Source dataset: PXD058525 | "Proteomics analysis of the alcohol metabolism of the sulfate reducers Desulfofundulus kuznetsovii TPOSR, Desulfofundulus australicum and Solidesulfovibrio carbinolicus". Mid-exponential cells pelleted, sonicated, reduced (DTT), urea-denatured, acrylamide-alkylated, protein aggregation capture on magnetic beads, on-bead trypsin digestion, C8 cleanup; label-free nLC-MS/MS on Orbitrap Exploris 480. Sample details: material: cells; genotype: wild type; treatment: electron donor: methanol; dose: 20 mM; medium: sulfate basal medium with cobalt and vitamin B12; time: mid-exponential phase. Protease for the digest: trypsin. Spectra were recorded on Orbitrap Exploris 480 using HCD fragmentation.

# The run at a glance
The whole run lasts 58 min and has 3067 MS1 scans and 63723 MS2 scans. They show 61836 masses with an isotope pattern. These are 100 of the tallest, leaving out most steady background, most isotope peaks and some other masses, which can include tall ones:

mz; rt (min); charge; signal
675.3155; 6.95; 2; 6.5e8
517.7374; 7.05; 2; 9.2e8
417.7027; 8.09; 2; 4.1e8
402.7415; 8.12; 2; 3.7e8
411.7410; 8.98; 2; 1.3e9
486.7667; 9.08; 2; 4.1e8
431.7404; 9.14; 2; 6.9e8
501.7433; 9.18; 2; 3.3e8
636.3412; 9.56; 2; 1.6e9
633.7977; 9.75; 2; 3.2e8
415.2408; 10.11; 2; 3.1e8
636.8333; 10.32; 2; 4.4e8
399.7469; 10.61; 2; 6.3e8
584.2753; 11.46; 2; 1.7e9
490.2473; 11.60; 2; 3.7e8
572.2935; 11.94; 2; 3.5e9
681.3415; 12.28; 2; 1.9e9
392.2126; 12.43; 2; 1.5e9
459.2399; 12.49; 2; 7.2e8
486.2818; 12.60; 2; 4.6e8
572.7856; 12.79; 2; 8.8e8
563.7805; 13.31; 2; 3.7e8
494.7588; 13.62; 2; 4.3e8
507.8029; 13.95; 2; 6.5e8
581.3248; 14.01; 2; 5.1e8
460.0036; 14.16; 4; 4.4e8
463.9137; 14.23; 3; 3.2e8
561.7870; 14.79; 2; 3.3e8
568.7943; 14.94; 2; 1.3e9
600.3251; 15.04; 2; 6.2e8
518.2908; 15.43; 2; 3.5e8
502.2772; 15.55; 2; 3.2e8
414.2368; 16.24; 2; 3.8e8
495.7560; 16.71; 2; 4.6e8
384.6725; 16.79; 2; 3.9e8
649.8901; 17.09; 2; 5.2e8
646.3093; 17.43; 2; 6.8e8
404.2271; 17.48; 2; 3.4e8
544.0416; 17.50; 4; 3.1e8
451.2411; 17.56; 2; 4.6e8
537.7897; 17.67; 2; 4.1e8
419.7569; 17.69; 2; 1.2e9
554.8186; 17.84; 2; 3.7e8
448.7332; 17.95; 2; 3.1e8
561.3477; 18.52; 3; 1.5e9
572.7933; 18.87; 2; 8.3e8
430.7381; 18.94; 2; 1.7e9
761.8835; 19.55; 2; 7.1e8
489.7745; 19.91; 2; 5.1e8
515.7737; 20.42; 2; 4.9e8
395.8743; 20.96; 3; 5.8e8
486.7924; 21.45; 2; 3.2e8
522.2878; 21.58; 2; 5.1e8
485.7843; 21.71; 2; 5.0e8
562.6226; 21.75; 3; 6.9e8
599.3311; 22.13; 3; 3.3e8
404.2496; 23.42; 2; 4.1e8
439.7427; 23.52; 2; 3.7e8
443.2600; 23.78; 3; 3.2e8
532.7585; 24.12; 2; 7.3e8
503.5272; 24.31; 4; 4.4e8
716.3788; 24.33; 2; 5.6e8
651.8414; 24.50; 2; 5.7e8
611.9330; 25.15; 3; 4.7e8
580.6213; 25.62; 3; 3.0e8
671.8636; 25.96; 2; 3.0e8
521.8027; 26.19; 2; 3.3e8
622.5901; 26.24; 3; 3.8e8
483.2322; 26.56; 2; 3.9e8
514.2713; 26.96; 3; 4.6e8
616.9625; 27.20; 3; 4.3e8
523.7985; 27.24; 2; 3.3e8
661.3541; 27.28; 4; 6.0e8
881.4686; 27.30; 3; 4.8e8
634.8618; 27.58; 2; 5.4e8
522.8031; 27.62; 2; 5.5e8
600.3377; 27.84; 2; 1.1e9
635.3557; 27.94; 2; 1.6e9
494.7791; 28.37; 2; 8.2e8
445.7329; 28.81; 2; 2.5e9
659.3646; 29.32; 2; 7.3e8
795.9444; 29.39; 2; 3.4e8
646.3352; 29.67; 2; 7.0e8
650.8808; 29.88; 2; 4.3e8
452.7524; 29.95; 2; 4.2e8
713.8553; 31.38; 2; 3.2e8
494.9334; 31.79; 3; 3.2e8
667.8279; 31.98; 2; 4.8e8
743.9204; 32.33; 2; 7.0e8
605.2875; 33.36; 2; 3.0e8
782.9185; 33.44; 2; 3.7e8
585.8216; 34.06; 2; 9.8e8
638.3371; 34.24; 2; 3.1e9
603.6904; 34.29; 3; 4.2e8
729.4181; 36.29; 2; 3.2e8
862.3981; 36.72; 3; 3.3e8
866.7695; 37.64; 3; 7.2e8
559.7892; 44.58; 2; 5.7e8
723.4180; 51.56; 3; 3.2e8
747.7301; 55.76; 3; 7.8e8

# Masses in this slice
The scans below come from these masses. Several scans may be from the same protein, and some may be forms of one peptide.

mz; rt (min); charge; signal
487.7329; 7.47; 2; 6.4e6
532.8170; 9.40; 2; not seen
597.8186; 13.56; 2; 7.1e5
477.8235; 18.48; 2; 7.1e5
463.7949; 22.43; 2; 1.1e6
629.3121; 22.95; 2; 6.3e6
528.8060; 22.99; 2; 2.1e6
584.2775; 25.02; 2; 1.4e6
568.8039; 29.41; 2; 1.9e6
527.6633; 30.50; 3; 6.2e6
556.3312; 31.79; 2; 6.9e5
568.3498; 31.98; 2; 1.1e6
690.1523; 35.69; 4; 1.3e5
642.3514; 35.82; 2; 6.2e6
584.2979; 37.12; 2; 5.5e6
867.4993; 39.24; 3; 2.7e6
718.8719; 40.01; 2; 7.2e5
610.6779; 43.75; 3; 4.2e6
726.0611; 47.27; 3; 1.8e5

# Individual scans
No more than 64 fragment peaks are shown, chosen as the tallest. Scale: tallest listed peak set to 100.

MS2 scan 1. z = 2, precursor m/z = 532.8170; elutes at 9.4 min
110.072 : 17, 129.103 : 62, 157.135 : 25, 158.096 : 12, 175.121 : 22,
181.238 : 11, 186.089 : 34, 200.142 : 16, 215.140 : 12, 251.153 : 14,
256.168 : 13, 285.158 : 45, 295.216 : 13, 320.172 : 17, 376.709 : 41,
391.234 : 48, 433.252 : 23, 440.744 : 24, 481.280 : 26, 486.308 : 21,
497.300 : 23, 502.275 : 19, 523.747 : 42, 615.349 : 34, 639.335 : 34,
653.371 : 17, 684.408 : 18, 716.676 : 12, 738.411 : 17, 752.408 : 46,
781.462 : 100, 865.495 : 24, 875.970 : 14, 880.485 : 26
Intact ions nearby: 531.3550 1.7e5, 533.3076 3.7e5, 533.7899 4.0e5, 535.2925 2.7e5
Peak annotations: {"110.07": "immonium H", "158.10": "y1-NH3+", "175.12": "y1+", "200.14": "b2+", "295.22": "b3-H2O+", "376.71": "y6++", "433.25": "y7++", "486.31": "y4+", "497.30": "y8++", "615.35": "y5+", "752.41": "y6+", "865.50": "y7+"}
Assignment: AKLHETPLR
Estimated confidence: strong
Source protein: Sensory/regulatory protein RpfC (C3Y92_04530, A0A4P6HJ01, Solidesulfovibrio carbinolicus)

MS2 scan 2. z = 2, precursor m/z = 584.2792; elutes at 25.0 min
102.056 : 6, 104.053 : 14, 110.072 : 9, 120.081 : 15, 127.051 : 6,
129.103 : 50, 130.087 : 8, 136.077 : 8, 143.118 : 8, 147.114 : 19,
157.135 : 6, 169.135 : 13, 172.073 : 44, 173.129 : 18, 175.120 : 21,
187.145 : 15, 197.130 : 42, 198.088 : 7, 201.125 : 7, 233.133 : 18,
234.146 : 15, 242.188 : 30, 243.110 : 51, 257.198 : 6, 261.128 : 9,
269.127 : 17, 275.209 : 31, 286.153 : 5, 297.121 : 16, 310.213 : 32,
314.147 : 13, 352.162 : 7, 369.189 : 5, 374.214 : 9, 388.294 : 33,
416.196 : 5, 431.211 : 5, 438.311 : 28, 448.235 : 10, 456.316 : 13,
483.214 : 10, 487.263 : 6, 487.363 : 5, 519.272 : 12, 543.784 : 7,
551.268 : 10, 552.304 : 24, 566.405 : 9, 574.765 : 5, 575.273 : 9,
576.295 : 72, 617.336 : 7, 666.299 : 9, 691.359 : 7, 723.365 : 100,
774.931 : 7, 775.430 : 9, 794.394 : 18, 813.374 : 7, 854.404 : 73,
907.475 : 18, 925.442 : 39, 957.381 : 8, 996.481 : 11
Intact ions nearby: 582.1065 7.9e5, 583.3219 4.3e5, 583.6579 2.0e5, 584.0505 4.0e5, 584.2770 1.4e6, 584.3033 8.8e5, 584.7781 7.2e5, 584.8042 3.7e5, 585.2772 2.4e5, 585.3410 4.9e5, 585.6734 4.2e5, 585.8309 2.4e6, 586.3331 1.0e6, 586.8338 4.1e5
Peak annotations: {"104.05": "immonium M", "120.08": "immonium F", "172.07": "b2+", "175.12": "y1+", "243.11": "b3+", "286.15": "a4+", "297.12": "b4-NH3+", "314.15": "b4+", "431.21": "y4-NH3+", "448.24": "y4+", "519.27": "y5+", "575.27": "precursor-H2O++", "576.30": "y6+", "723.37": "y7+", "854.40": "y8+", "925.44": "y9+", "996.48": "y10+"}
Assignment: GNAAMFGAAAMR
Estimated confidence: very strong
Source protein: Sensory/regulatory protein RpfC (C3Y92_04530, A0A4P6HJ01, Solidesulfovibrio carbinolicus)

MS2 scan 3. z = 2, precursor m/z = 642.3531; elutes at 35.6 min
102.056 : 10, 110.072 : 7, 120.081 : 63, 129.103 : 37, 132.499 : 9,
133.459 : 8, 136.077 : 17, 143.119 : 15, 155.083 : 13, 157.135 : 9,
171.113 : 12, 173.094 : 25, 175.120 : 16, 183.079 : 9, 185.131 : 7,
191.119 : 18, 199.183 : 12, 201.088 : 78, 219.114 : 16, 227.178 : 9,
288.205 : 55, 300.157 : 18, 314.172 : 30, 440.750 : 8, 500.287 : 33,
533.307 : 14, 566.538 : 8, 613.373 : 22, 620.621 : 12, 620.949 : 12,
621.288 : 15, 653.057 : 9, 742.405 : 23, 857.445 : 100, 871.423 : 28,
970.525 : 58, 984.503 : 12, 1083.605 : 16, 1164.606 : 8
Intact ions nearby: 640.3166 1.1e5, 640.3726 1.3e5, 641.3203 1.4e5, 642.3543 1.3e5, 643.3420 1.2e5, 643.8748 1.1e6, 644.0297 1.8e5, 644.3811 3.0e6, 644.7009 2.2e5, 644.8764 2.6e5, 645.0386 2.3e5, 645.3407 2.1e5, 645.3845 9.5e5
Peak annotations: {"102.06": "a1+", "157.14": "int(AL-CO)", "173.09": "a2+", "175.12": "y1+", "183.08": "b2-H2O+", "185.13": "int(AL)", "199.18": "int(LI-CO)", "201.09": "b2+", "227.18": "int(LI)", "288.21": "y2+", "314.17": "b3+", "500.29": "y4+", "533.31": "y9-H2O++", "613.37": "y5+", "742.41": "y6+", "857.45": "y7+", "970.53": "y8+", "1083.61": "y9+"}
Assignment: EALIDEIPDIR
Estimated confidence: very strong
Source protein: PBS lyase (C3Y92_05185, A0A4P6HI03, Solidesulfovibrio carbinolicus)

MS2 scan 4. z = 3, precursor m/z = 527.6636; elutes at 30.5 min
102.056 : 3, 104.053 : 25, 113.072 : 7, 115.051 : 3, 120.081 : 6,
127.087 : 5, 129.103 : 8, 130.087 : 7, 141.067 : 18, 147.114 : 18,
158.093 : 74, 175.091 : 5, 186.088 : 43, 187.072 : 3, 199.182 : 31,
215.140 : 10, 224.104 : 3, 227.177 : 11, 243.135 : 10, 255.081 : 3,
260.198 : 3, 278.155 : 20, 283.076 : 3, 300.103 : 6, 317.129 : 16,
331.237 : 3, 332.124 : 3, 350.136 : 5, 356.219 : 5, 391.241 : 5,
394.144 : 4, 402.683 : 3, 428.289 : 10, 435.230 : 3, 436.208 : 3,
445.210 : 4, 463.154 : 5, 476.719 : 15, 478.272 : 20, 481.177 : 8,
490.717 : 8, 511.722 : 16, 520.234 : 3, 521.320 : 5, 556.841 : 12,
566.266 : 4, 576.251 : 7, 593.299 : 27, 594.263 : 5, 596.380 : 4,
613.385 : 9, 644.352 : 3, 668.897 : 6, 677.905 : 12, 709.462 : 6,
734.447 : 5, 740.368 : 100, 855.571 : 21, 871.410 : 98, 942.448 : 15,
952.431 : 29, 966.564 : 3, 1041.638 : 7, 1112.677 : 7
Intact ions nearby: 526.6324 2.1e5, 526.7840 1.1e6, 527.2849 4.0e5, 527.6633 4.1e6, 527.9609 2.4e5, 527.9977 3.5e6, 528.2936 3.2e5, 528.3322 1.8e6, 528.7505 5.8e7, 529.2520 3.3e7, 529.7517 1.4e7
Peak annotations: {"102.06": "immonium E", "129.10": "y1-H2O+", "130.09": "y1-NH3+", "147.11": "y1+", "199.18": "a2+", "227.18": "b2+", "260.20": "y2+", "331.24": "y3+", "356.22": "b3+", "428.29": "y8++", "521.32": "y10++", "556.84": "y11++", "596.38": "int(PSKLVA)", "613.39": "y12++", "668.90": "y13-H2O++", "677.91": "y13++", "734.45": "y14++", "855.57": "y8+", "1041.64": "y10+", "1112.68": "y11+"}
Assignment: LLELAGEPSKLVAIK
Estimated confidence: very strong
Source protein: PBS lyase (C3Y92_05185, A0A4P6HI03, Solidesulfovibrio carbinolicus)

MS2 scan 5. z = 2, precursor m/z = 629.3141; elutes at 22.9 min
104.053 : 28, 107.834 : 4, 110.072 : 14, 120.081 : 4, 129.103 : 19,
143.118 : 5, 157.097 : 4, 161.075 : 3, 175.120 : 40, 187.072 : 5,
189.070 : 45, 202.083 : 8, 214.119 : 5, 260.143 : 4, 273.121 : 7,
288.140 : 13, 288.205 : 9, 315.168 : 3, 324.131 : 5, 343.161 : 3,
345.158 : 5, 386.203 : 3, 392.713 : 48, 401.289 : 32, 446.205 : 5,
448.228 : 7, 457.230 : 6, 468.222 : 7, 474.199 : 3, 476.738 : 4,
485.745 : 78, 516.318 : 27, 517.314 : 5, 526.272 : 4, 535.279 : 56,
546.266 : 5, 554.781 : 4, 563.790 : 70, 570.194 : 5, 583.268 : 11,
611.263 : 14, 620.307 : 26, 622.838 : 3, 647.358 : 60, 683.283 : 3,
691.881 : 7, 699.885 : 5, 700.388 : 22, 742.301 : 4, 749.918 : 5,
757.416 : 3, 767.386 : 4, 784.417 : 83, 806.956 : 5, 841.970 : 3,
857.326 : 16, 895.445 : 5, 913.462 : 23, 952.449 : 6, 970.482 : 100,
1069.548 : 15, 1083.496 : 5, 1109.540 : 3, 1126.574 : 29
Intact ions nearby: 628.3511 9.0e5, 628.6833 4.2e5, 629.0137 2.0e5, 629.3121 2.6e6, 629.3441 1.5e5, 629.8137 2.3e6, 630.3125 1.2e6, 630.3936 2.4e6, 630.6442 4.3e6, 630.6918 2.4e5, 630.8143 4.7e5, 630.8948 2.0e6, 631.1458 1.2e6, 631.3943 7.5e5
Peak annotations: {"104.05": "immonium M", "110.07": "immonium H", "129.10": "int(GV-CO)", "157.10": "int(GV)", "161.08": "a2+", "175.12": "y1+", "187.07": "int(GE)", "189.07": "b2+", "214.12": "int(GVG)", "260.14": "a3+", "288.14": "b3+", "288.21": "y2+", "324.13": "int(GEH)", "343.16": "int(GVGE)", "345.16": "b4+", "392.71": "y6++", "401.29": "y3+", "446.21": "a5+", "448.23": "y7-H2O++", "457.23": "y7++", "474.20": "b5+", "476.74": "y8-H2O++", "485.75": "y8++", "516.32": "y4+", "526.27": "y9-H2O++", "535.28": "y9++", "554.78": "y10-H2O++", "563.79": "y10++", "583.27": "a6+", "611.26": "b6+", "620.31": "precursor-H2O++", "647.36": "y5+", "742.30": "b7+", "767.39": "y6-NH3+", "784.42": "y6+", "857.33": "b8+", "895.45": "y7-H2O+", "913.46": "y7+", "970.48": "y8+", "1069.55": "y9+", "1083.50": "b10+", "1109.54": "y10-NH3+", "1126.57": "y10+"}
Assignment: MGVGEHMDIIR
Estimated confidence: very strong
Source protein: PBS lyase (C3Y92_05185, A0A4P6HI03, Solidesulfovibrio carbinolicus)

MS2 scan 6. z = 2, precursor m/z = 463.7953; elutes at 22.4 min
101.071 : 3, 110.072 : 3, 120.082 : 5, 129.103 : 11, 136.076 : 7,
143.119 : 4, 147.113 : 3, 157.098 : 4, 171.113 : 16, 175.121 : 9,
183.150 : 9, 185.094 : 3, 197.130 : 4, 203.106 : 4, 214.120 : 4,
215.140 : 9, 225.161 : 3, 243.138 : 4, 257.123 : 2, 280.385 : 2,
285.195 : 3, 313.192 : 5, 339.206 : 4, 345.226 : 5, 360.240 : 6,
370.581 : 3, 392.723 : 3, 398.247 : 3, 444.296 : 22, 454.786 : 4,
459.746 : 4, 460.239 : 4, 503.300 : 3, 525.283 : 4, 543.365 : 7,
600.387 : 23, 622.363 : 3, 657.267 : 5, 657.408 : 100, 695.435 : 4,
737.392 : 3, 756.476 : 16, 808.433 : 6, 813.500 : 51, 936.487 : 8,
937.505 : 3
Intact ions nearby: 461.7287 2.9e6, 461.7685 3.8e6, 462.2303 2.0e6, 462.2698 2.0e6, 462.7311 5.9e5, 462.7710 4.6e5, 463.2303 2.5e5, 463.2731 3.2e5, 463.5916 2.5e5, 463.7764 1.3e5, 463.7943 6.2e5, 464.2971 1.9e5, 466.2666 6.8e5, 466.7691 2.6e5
Peak annotations: {"129.10": "int(GV-CO)", "143.12": "a2+", "157.10": "int(GV)", "171.11": "b2+", "175.12": "y1+", "214.12": "int(GVG)", "313.19": "int(VGGV)", "345.23": "y3+", "444.30": "y4+", "454.79": "precursor-H2O++", "543.37": "y5+", "600.39": "y6+", "657.41": "y7+", "756.48": "y8+", "813.50": "y9+"}
Assignment: LGVGGVVVAR
Estimated confidence: very strong
Source protein: Sensory/regulatory protein RpfC (C3Y92_04530, A0A4P6HJ01, Solidesulfovibrio carbinolicus)

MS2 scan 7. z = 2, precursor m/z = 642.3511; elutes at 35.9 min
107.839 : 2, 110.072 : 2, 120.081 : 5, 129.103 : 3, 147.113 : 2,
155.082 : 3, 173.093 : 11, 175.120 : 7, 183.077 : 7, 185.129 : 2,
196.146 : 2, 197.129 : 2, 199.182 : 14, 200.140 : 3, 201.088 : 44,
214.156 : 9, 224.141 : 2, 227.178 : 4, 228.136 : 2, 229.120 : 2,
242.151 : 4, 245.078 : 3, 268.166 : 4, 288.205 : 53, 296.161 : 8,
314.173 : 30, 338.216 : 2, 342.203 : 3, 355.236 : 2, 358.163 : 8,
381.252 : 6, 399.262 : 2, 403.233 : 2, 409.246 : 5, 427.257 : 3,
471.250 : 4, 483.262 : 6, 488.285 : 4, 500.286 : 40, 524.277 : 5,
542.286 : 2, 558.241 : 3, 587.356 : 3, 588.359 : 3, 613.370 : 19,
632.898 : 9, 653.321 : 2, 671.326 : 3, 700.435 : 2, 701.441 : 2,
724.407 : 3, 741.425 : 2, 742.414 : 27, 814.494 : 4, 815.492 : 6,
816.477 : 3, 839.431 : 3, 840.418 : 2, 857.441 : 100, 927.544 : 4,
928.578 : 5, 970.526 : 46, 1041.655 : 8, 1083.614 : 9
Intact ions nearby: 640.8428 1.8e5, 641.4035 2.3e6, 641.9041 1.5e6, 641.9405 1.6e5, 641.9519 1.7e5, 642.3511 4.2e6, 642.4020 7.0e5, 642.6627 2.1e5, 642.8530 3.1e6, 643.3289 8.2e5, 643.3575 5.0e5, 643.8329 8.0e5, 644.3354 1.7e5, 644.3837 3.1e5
Same precursor as scan 3 and at about the same time. Recurring here: that scan's y1+, y2+, y4+, y5+, y6+, y7+, y8+ and y9+.
Peak annotations: {"173.09": "a2+", "175.12": "y1+", "183.08": "b2-H2O+", "185.13": "int(AL)", "199.18": "int(LI-CO)", "201.09": "b2+", "227.18": "int(LI)", "229.12": "int(ID)", "245.08": "int(DE)", "288.21": "y2+", "296.16": "b3-H2O+", "314.17": "b3+", "342.20": "int(LID)", "358.16": "int(IDE)", "399.26": "a4+", "403.23": "y3+", "409.25": "b4-H2O+", "427.26": "b4+", "471.25": "int(LIDE)", "483.26": "y4-NH3+", "500.29": "y4+", "524.28": "b5-H2O+", "542.29": "b5+", "613.37": "y5+", "653.32": "b6-H2O+", "671.33": "b6+", "724.41": "y6-H2O+", "742.41": "y6+", "839.43": "y7-H2O+", "840.42": "y7-NH3+", "857.44": "y7+", "970.53": "y8+", "1083.61": "y9+"}
Assignment: EALIDEIPDIR
Estimated confidence: very strong
Source protein: PBS lyase (C3Y92_05185, A0A4P6HI03, Solidesulfovibrio carbinolicus)

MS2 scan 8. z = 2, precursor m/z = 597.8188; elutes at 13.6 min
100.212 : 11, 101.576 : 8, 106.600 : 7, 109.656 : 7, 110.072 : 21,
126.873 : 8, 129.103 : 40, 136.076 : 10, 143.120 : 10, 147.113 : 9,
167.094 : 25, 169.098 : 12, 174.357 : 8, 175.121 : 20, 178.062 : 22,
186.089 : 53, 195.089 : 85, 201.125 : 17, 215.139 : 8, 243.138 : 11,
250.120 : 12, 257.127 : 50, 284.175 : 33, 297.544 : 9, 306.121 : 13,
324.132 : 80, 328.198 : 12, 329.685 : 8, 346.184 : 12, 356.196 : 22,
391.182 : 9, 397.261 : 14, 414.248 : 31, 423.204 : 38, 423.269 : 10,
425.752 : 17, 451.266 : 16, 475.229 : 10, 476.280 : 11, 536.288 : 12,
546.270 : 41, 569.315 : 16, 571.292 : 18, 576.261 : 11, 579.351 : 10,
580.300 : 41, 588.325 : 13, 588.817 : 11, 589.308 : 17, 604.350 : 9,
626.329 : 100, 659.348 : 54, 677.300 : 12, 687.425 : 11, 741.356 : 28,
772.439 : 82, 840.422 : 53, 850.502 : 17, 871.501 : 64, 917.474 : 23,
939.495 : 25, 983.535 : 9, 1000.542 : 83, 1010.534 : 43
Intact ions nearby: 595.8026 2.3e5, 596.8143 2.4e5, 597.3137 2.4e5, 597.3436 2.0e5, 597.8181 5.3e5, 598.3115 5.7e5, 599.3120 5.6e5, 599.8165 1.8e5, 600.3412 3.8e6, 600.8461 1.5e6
Peak annotations: {"110.07": "immonium H", "167.09": "a2+", "175.12": "y1+", "195.09": "b2+", "306.12": "b3-H2O+", "324.13": "b3+", "346.18": "y3+", "423.20": "b4+", "475.23": "y4+", "536.29": "b5+", "546.27": "y5+", "569.32": "y10++", "588.82": "precursor-H2O++", "589.31": "precursor-NH3++", "659.35": "y6+", "772.44": "y7+", "871.50": "y8+", "983.54": "y9-NH3+", "1000.54": "y9+"}
Assignment: GHEVILAENGR
Estimated confidence: very strong
Source protein: Sensory/regulatory protein RpfC (C3Y92_04530, A0A4P6HJ01, Solidesulfovibrio carbinolicus)

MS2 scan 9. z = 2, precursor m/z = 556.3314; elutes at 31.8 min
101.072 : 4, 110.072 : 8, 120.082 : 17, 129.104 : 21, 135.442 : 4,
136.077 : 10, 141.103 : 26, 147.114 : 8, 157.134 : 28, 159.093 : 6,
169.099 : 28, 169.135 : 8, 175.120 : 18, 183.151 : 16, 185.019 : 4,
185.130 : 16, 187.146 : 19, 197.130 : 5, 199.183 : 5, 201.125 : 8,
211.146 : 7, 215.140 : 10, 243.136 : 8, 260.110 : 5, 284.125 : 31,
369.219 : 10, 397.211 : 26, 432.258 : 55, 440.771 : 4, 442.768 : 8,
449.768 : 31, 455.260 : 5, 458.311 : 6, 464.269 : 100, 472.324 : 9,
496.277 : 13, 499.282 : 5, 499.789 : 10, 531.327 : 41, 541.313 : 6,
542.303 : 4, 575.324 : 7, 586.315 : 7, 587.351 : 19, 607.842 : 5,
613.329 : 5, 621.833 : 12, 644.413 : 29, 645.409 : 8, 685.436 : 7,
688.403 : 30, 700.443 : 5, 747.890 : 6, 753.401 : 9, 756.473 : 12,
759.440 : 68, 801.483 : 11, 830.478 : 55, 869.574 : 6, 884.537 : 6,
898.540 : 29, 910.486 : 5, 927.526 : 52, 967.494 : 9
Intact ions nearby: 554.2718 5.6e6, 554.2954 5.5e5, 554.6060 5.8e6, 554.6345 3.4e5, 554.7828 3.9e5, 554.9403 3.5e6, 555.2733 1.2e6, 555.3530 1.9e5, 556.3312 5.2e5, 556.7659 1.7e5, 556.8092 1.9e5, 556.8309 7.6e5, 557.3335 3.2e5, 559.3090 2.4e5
Peak annotations: {"141.10": "int(AP-CO)", "157.13": "a2+", "169.10": "int(AP)", "175.12": "y1+", "185.13": "b2+", "201.13": "int(SL)", "284.13": "int(PAD)", "397.21": "int(PADL)", "432.26": "y4+", "455.26": "y9-H2O++", "464.27": "y9++", "496.28": "int(PADLV)", "499.79": "y10++", "531.33": "y5+", "644.41": "y6+", "759.44": "y7+", "830.48": "y8+", "927.53": "y9+"}
Assignment: LAPADLVGSLR
Estimated confidence: very strong
Source protein: Methyltransferase type 11 (C3Y92_04805, A0A4P6HTC8, Solidesulfovibrio carbinolicus)
Probable second peptide in the scan: RSPLSPDVDLEVLAR (3+, m/z 556.31): y4+ 458.31, b5+ 541.31, y5+ 587.35, y6+ 700.44, b9+ 967.49

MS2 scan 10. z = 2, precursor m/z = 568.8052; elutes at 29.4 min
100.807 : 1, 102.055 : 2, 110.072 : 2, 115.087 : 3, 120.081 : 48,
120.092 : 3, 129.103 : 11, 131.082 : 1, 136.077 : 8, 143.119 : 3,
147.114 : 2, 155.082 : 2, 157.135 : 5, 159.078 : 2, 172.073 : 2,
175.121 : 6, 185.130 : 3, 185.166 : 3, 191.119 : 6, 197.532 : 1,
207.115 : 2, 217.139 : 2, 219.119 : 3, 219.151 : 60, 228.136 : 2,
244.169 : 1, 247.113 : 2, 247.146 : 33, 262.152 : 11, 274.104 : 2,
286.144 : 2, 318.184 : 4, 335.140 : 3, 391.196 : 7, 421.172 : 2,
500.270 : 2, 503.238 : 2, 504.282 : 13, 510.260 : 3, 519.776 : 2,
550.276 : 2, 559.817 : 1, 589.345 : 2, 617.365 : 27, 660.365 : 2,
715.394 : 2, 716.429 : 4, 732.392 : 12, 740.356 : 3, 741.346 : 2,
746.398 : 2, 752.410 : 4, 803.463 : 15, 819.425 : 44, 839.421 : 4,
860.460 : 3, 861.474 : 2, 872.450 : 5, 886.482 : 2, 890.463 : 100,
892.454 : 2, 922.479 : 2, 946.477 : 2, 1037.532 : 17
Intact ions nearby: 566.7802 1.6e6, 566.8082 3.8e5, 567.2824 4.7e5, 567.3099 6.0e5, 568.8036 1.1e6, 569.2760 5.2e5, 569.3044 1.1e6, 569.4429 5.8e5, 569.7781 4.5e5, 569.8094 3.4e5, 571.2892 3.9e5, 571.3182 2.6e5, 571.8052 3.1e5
Peak annotations: {"102.06": "immonium E", "120.08": "immonium F", "131.08": "int(AS-CO)", "159.08": "int(AS)", "175.12": "y1+", "219.15": "a2+", "247.15": "b2+", "262.15": "y2+", "274.10": "int(ASD)", "318.18": "b3+", "391.20": "y3+", "421.17": "int(FASD)", "504.28": "y4+", "510.26": "y9-H2O++", "617.37": "y5+", "732.39": "y6+", "819.43": "y7+", "872.45": "y8-H2O+", "890.46": "y8+", "1037.53": "y9+"}
Assignment: VFASDLLESR
Estimated confidence: very strong
Source protein: Sensory/regulatory protein RpfC (C3Y92_04530, A0A4P6HJ01, Solidesulfovibrio carbinolicus)

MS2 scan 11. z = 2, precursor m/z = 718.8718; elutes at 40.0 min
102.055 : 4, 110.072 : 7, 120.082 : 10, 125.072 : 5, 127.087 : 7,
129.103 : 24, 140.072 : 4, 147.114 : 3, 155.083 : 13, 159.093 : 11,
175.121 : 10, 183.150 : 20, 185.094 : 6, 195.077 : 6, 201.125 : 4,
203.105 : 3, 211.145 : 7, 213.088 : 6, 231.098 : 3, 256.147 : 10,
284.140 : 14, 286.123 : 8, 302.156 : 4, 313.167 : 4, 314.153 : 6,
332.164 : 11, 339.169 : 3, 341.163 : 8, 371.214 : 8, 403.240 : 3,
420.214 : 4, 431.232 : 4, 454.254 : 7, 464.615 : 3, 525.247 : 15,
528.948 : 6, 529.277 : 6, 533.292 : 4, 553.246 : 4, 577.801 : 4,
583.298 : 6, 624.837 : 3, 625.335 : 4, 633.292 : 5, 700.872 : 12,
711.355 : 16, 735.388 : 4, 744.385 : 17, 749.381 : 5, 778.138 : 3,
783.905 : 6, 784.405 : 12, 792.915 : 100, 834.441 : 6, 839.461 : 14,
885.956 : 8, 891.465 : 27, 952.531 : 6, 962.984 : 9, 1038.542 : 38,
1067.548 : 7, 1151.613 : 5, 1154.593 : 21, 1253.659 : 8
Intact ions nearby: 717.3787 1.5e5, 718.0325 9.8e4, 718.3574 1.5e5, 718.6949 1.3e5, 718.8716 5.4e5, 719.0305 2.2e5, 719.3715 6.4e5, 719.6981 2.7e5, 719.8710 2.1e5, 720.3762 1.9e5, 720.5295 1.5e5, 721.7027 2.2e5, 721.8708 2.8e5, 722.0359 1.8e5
Peak annotations: {"102.06": "immonium E", "120.08": "immonium F", "129.10": "y1-H2O+", "147.11": "y1+", "286.12": "b3+", "420.21": "y4+", "533.29": "y5+", "624.84": "y12++", "625.34": "y12++ iso1", "834.44": "y8+", "891.47": "y9+", "1038.54": "y10+", "1151.61": "y11+"}
Assignment: MGPIFGGMLLSGEK
Estimated confidence: very strong
Source protein: Thiamine thiazole synthase (thi4, A0A4P6HJW4, Solidesulfovibrio carbinolicus)

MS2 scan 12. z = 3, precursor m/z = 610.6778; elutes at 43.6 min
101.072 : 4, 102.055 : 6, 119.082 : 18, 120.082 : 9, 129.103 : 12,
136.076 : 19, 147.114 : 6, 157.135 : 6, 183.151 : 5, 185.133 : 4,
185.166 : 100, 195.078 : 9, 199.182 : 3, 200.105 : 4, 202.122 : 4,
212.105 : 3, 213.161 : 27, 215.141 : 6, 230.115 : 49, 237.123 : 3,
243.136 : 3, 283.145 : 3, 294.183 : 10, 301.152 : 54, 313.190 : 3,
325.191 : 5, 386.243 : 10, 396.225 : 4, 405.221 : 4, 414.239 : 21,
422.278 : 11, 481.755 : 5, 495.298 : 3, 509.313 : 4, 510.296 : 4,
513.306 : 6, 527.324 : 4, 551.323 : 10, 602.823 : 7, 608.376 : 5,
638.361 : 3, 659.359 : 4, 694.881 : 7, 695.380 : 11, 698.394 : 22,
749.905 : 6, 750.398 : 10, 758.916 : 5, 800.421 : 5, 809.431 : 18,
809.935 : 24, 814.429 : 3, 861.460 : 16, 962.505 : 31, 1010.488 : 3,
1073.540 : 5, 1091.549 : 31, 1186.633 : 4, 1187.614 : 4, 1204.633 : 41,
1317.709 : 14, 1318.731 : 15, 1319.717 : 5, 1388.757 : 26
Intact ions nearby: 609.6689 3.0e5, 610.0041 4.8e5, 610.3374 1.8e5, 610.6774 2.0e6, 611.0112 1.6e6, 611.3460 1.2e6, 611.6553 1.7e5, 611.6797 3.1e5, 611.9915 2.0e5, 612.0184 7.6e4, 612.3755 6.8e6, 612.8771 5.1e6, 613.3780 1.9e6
Peak annotations: {"101.07": "immonium Q", "102.06": "immonium E", "120.08": "immonium F", "129.10": "y1-H2O+", "136.08": "immonium Y", "147.11": "y1+", "185.17": "a2+", "200.11": "int(QA)", "202.12": "int(TQ-CO)", "212.11": "int(TQ-H2O)", "213.16": "b2+", "215.14": "int(IT)", "230.12": "int(TQ)", "243.14": "int(LE)", "294.18": "y2+", "301.15": "int(TQA)", "313.19": "int(QAI)", "414.24": "int(ITQA)", "422.28": "y3+", "481.76": "y7++", "495.30": "b5-H2O+", "513.31": "b5+", "551.32": "y4+", "602.82": "y9++", "608.38": "b6-H2O+", "659.36": "y10++", "694.88": "y11++", "695.38": "y11++ iso1", "698.39": "y5+", "749.91": "y12-H2O++", "750.40": "y12-NH3++", "758.92": "y12++", "800.42": "y13-H2O++", "809.43": "y13++", "809.94": "y13++ iso1", "861.46": "y6+", "962.51": "y7+", "1073.54": "y8-H2O+", "1091.55": "y8+", "1186.63": "y9-H2O+", "1187.61": "y9-NH3+", "1204.63": "y9+", "1317.71": "y10+", "1388.76": "y11+"}
Assignment: VITQAILETYFEKFK
Estimated confidence: very strong
Source protein: Thiamine thiazole synthase (thi4, A0A4P6HJW4, Solidesulfovibrio carbinolicus)

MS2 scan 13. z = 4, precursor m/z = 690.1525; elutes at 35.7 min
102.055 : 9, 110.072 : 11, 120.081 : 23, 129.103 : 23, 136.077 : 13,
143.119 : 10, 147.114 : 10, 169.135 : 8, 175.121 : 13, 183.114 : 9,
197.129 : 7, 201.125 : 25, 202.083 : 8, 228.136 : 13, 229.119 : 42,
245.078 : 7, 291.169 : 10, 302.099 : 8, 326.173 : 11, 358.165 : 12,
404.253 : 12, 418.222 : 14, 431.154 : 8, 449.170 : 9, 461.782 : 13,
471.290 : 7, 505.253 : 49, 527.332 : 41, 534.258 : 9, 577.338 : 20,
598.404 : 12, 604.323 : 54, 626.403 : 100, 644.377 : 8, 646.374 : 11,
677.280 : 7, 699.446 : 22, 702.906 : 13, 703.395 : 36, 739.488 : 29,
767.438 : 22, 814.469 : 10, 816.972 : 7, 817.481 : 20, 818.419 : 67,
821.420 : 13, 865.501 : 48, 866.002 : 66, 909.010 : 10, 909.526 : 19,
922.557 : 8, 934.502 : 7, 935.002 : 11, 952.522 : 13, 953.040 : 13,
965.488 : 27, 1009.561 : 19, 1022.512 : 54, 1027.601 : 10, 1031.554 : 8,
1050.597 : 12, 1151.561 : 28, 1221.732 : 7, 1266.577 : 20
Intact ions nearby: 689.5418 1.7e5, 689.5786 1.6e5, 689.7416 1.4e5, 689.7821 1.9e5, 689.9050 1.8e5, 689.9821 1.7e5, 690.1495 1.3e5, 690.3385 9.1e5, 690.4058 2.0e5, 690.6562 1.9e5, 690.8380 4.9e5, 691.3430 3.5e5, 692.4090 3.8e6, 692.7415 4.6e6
Peak annotations: {"102.06": "immonium E", "110.07": "immonium H", "120.08": "b2-NH3++", "129.10": "y1-H2O+", "147.11": "y1+", "291.17": "y3+", "326.17": "int(PVE)", "404.25": "y4+", "461.78": "b9-H2O++", "527.33": "b5+", "577.34": "y17+++", "598.40": "a6+", "626.40": "b6+", "646.37": "y13++", "699.45": "y7+", "702.91": "y14++", "739.49": "b7+", "767.44": "y15++", "814.47": "y8+", "816.97": "y16++", "817.48": "y16++ iso1", "865.50": "y17++", "866.00": "y17++ iso1", "909.01": "y18++", "922.56": "b9-H2O+", "952.52": "y19++", "1009.56": "y20++", "1027.60": "b10+", "1050.60": "y10+"}
Assignment: RVTGIVINSSPVEIAGLHVDPVVLGSK with an M+1 precursor
Estimated confidence: very strong
Source protein: Thiamine thiazole synthase (thi4, A0A4P6HJW4, Solidesulfovibrio carbinolicus)

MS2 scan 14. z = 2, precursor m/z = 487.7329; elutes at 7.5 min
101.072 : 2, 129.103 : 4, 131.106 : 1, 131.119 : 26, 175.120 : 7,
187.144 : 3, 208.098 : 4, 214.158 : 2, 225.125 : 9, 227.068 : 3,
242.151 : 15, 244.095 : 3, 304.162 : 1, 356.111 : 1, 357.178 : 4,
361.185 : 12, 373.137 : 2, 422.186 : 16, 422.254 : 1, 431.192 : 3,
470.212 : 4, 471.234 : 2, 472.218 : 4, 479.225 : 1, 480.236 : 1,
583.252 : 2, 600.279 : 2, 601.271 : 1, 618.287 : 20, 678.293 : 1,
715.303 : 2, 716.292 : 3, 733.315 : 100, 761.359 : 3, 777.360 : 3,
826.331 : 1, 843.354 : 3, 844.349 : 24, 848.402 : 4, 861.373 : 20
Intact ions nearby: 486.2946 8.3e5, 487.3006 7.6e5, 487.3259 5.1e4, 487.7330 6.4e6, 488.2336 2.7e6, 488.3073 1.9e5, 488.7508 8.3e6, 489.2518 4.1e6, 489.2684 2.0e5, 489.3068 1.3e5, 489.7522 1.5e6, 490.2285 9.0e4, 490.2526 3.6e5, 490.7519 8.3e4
Peak annotations: {"101.07": "immonium Q", "175.12": "y1+", "214.16": "a2+", "225.13": "b2-NH3+", "242.15": "b2+", "244.10": "int(QD)", "304.16": "y2+", "357.18": "b3+", "361.19": "y3+", "373.14": "int(QDE)", "422.19": "y7-H2O++", "431.19": "y7++", "471.23": "y4-H2O+", "472.22": "y4-NH3+", "600.28": "y5-H2O+", "618.29": "y5+", "715.30": "y6-H2O+", "716.29": "y6-NH3+", "733.32": "y6+", "844.35": "y7-NH3+", "861.37": "y7+"}
Assignment: LQDEQGER
Estimated confidence: very strong
Source protein: PBS lyase (C3Y92_05185, A0A4P6HI03, Solidesulfovibrio carbinolicus)

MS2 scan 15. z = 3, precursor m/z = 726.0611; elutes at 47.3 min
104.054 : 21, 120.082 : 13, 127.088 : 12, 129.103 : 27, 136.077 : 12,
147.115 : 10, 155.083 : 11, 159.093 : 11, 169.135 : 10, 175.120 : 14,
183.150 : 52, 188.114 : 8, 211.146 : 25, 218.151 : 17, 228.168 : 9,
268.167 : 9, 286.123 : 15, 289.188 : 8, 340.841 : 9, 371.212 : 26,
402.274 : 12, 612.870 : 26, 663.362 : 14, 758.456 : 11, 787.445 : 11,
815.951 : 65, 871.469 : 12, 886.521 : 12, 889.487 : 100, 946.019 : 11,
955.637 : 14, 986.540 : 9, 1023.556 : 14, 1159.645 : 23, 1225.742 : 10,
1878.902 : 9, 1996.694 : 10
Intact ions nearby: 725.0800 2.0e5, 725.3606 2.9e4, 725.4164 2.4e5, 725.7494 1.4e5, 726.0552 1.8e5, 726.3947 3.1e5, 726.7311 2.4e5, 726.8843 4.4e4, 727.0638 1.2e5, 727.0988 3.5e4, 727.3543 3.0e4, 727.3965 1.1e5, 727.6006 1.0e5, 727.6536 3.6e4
Against scan 11, this peptide measures about 739.43 Da heavier. The peaks in common include scan 11's b3+ and y1+. Moved by the same mass: scan 11's y4+ to 1159.65 (y12+ here).
Peak annotations: {"104.05": "immonium M", "120.08": "immonium F", "127.09": "int(GP-CO)", "129.10": "y1-H2O+", "147.12": "y1+", "155.08": "int(GP)", "183.15": "int(PI-CO)", "211.15": "int(PI)", "218.15": "y2+", "268.17": "int(GPI)", "286.12": "b3+", "289.19": "y3+", "371.21": "y8-NH3++", "402.27": "y4+", "758.46": "y8+", "787.45": "y16++", "815.95": "y17++", "889.49": "y18++", "946.02": "y19++", "1159.65": "y12+"}
Assignment: MGPIFGGMLLSGEKVAADIAAK
Estimated confidence: very strong
Source protein: Thiamine thiazole synthase (thi4, A0A4P6HJW4, Solidesulfovibrio carbinolicus)

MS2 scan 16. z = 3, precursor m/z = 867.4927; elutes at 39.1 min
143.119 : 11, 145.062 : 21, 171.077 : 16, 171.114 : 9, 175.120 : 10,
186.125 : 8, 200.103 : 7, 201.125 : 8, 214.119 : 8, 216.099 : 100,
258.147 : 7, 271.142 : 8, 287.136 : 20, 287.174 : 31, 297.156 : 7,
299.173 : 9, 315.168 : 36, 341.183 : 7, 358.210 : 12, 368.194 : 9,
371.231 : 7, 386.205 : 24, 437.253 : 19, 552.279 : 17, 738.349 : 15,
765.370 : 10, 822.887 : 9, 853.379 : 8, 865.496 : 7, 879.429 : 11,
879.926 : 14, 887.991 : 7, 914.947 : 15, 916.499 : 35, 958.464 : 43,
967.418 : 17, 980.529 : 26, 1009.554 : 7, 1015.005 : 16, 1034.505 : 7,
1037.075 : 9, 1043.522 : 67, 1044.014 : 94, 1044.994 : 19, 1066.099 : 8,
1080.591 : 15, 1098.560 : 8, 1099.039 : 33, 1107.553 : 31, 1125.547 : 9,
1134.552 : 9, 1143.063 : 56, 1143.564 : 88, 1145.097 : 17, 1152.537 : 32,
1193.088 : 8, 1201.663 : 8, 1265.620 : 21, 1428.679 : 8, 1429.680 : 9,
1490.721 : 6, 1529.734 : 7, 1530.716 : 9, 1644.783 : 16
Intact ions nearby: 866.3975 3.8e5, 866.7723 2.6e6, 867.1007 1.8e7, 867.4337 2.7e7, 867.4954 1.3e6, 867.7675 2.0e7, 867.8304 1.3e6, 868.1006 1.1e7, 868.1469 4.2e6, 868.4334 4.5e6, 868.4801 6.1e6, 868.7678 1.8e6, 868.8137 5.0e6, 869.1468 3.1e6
Peak annotations: {"201.13": "b2+", "258.15": "b3+", "371.23": "b4+", "865.50": "y17++", "1009.55": "y20++", "1066.10": "y21++"}
Assignment: VTGIVINSSPVEIAGLHVDPVVLGSK
Estimated confidence: weak
Source protein: Thiamine thiazole synthase (thi4, A0A4P6HJW4, Solidesulfovibrio carbinolicus), if the peptide is right
Probable second peptide in the scan: SGAVAQGLSAINTYLGKNDADDYVR (3+, m/z 866.77): b2+ 145.06, y1+ 175.12, b3+ 216.10, b4+ 315.17, b5+ 386.21, y3+ 437.25, y4+ 552.28, y6+ 738.35, y7+ 853.38, y8+ 967.42, y10+ 1152.54, y11+ 1265.62, y12+ 1428.68, y13+ 1529.73

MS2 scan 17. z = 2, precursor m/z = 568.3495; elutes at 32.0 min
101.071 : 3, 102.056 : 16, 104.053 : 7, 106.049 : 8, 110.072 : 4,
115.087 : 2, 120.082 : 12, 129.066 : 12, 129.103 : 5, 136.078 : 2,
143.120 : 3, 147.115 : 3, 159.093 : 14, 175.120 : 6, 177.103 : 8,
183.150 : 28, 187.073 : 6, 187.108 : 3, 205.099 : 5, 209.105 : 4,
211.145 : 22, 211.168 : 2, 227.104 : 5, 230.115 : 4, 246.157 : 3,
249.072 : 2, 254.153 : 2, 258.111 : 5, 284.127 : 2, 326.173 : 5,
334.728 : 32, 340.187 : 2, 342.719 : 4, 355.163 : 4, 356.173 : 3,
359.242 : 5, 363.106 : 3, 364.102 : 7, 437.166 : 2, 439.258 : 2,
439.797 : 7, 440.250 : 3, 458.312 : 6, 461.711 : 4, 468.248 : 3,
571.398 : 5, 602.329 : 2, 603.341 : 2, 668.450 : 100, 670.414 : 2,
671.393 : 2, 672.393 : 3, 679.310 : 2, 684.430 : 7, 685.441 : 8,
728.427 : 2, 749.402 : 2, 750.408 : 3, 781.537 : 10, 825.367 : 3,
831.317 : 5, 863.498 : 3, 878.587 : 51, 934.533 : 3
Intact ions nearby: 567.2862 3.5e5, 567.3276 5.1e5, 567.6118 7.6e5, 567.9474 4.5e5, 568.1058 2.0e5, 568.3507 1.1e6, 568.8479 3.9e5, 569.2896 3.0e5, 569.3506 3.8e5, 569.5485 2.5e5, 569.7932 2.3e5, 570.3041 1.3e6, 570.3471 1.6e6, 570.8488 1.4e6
Peak annotations: {"101.07": "a2+", "102.06": "immonium E", "129.07": "b2+", "175.12": "y1+", "183.15": "int(PL-CO)", "187.07": "int(GE)", "211.15": "int(PL)", "227.10": "int(EP)", "230.12": "a3+", "246.16": "y2+", "258.11": "b3+", "284.13": "int(GEP)", "334.73": "y6++", "340.19": "int(EPL)", "355.16": "b4+", "359.24": "y3+", "439.80": "y8++", "440.25": "a5+", "458.31": "y4+", "468.25": "b5+", "571.40": "y5+", "668.45": "y6+", "781.54": "y7+", "878.59": "y8+"}
Assignment: AGEPLPLVLAR
Estimated confidence: very strong
Source protein: Sensory/regulatory protein RpfC (C3Y92_04530, A0A4P6HJ01, Solidesulfovibrio carbinolicus)

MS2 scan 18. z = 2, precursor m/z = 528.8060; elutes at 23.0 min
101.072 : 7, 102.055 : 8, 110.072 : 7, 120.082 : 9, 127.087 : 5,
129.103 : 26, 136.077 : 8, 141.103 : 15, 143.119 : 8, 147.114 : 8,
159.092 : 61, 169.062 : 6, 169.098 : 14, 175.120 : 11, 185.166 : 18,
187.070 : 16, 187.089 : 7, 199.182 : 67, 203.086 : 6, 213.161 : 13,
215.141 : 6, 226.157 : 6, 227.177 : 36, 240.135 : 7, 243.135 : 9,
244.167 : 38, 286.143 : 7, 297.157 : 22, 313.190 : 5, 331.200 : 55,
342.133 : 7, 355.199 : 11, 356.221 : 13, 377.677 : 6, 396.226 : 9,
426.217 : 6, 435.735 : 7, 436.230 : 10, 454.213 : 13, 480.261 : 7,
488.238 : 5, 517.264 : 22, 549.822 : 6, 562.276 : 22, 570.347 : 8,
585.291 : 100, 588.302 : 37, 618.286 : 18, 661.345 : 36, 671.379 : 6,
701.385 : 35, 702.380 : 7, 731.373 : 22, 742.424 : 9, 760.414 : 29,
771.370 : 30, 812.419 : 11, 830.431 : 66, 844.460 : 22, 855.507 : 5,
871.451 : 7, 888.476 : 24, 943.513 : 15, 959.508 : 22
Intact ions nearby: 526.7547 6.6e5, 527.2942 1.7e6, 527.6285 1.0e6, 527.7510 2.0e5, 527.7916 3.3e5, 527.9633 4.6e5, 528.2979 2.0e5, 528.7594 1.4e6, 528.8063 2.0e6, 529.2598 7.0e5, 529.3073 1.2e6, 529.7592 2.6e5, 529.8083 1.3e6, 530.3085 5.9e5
Relative to scan 4, this peptide measures about 524.37 Da lighter. Recurring here: that scan's b2+, b3+ and y1+. Shifted by that mass: scan 4's y8+ to 331.20 (y3+ here), y10+ to 517.26 (y5+ here), y11+ to 588.30 (y6+ here).
Peak annotations: {"102.06": "immonium E", "129.10": "y1-H2O+", "147.11": "y1+", "199.18": "a2+", "227.18": "b2+", "286.14": "y6-NH3++", "313.19": "y3-H2O+", "331.20": "y3+", "356.22": "b3+", "517.26": "y5+", "588.30": "y6+", "701.39": "y7+", "812.42": "y8-H2O+", "830.43": "y8+", "943.51": "y9+"}
Assignment: LLELAGEPSK
Estimated confidence: very strong
Source protein: PBS lyase (C3Y92_05185, A0A4P6HI03, Solidesulfovibrio carbinolicus)

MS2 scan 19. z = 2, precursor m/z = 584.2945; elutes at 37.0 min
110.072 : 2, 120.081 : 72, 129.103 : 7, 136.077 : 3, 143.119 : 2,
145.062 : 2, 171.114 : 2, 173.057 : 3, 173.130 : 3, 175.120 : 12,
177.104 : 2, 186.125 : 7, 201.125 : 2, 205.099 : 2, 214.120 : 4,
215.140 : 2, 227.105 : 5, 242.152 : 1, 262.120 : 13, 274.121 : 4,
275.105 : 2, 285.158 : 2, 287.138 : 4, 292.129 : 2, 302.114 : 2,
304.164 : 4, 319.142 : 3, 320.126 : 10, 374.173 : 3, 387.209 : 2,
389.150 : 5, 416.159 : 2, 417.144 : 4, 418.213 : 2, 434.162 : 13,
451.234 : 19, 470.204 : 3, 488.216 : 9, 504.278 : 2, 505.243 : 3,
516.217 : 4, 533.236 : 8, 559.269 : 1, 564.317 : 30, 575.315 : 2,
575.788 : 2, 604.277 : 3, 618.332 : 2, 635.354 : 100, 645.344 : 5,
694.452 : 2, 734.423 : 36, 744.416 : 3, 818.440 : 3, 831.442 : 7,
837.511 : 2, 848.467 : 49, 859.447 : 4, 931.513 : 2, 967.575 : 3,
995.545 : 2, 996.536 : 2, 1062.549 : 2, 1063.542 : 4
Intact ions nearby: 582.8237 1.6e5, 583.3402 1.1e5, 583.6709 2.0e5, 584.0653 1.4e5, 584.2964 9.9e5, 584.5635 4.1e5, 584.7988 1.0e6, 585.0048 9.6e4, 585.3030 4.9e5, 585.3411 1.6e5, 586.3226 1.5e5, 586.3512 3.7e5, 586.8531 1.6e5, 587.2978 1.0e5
Peak annotations: {"120.08": "immonium F", "143.12": "int(VA-CO)", "145.06": "a2+", "171.11": "int(VA)", "173.06": "b2+", "175.12": "y1+", "177.10": "int(GF-CO)", "186.13": "int(NV-CO)", "205.10": "int(GF)", "214.12": "int(NV)", "262.12": "int(FN)", "285.16": "int(NVA)", "287.14": "y2-NH3+", "292.13": "a3+", "302.11": "b3-H2O+", "304.16": "y2+", "319.14": "int(GFN)", "320.13": "b3+", "416.16": "b4-H2O+", "417.14": "b4-NH3+", "418.21": "int(GFNV)", "451.23": "y3+", "505.24": "a5+", "516.22": "b5-NH3+", "533.24": "b5+", "564.32": "y4+", "575.79": "precursor-NH3++", "604.28": "b6+", "618.33": "y5-NH3+", "635.35": "y5+", "734.42": "y6+", "831.44": "y7-NH3+", "848.47": "y7+", "995.55": "y8+"}
Assignment: DGFNVALFER
Estimated confidence: very strong
Source protein: Thiamine thiazole synthase (thi4, A0A4P6HJW4, Solidesulfovibrio carbinolicus)

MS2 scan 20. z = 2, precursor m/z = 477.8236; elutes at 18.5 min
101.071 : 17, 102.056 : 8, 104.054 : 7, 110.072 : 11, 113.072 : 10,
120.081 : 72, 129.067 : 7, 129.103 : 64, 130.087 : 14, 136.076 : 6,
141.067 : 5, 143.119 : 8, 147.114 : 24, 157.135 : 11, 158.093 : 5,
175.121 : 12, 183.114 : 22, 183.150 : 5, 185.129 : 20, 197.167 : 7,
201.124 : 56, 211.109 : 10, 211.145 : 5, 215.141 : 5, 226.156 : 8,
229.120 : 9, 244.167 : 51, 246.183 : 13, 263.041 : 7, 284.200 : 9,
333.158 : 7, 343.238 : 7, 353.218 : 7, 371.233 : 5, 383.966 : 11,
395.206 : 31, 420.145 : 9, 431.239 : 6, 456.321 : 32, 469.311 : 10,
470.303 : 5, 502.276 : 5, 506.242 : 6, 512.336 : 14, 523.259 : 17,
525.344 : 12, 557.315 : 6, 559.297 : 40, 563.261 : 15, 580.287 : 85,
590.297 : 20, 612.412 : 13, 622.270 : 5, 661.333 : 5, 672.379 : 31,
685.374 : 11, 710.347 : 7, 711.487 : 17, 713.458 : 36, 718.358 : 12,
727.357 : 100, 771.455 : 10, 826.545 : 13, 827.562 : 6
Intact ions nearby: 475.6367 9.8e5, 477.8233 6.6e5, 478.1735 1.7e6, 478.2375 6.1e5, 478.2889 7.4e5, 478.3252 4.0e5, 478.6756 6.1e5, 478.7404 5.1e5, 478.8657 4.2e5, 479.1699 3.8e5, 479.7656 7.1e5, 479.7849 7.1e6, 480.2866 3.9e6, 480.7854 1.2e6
Peak annotations: {"129.10": "y1-H2O+", "130.09": "y1-NH3+", "147.11": "y1+", "226.16": "y2-H2O+", "244.17": "y2+", "343.24": "y3+", "469.31": "precursor-NH3++", "612.41": "b6+", "711.49": "b7+", "713.46": "y7+", "826.55": "y8+"}
Assignment: KLAISVVPK
Estimated confidence: very strong
Source protein: Sensory/regulatory protein RpfC (C3Y92_04530, A0A4P6HJ01, Solidesulfovibrio carbinolicus)
Probable second peptide in the scan: ALVLGAGGAAR (2+, m/z 478.29): y1+ 175.12, b2+ 185.13, b3+ 284.20, y5+ 431.24, y6+ 502.28, b6+ 525.34, y7+ 559.30, y8+ 672.38, y9+ 771.46

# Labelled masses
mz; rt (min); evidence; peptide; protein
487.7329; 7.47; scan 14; LQDEQGER; PBS lyase (A0A4P6HI03)
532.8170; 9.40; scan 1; AKLHETPLR; Sensory/regulatory protein RpfC (A0A4P6HJ01)
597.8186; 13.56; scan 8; GHEVILAENGR; Sensory/regulatory protein RpfC (A0A4P6HJ01)
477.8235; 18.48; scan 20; KLAISVVPK; Sensory/regulatory protein RpfC (A0A4P6HJ01)
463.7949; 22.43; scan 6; LGVGGVVVAR; Sensory/regulatory protein RpfC (A0A4P6HJ01)
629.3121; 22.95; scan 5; MGVGEHMDIIR; PBS lyase (A0A4P6HI03)
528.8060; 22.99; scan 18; LLELAGEPSK; PBS lyase (A0A4P6HI03)
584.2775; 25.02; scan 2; GNAAMFGAAAMR; Sensory/regulatory protein RpfC (A0A4P6HJ01)
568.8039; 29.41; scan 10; VFASDLLESR; Sensory/regulatory protein RpfC (A0A4P6HJ01)
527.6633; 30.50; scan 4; LLELAGEPSKLVAIK; PBS lyase (A0A4P6HI03)
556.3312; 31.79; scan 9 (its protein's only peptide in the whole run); LAPADLVGSLR; Methyltransferase type 11 (A0A4P6HTC8) (rests on one peptide)
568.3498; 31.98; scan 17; AGEPLPLVLAR; Sensory/regulatory protein RpfC (A0A4P6HJ01)
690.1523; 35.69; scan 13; RVTGIVINSSPVEIAGLHVDPVVLGSK with an M+1 precursor; thi4
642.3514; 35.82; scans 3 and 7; EALIDEIPDIR; PBS lyase (A0A4P6HI03)
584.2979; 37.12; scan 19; DGFNVALFER; thi4
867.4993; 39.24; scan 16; VTGIVINSSPVEIAGLHVDPVVLGSK (uncertain); thi4, if the peptide is right
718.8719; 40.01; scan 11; MGPIFGGMLLSGEK; thi4
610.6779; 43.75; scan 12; VITQAILETYFEKFK; thi4
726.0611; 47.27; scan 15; MGPIFGGMLLSGEKVAADIAAK; thi4

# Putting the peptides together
- Scans 1, 2, 6, 8, 10, 17 and 20: 7 peptides of Sensory/regulatory protein RpfC (C3Y92_04530, A0A4P6HJ01, Solidesulfovibrio carbinolicus). These scans cover residues 2-10, 151-161, 165-174, 632-640, 968-988 and 1151-1162 of its 1207 residues.
- Scans 3, 4, 5, 7, 14 and 18: 5 peptides of PBS lyase (C3Y92_05185, A0A4P6HI03, Solidesulfovibrio carbinolicus). These scans cover residues 476-497, 580-594 and 633-640 of its 640 residues.
- Scans 11, 12, 13, 15 and 19: 5 peptides of Thiamine thiazole synthase (thi4, A0A4P6HJW4, Solidesulfovibrio carbinolicus). These scans cover residues 7-21, 47-56, 140-166 and 239-260 of its 263 residues. Scan 16 may belong here too.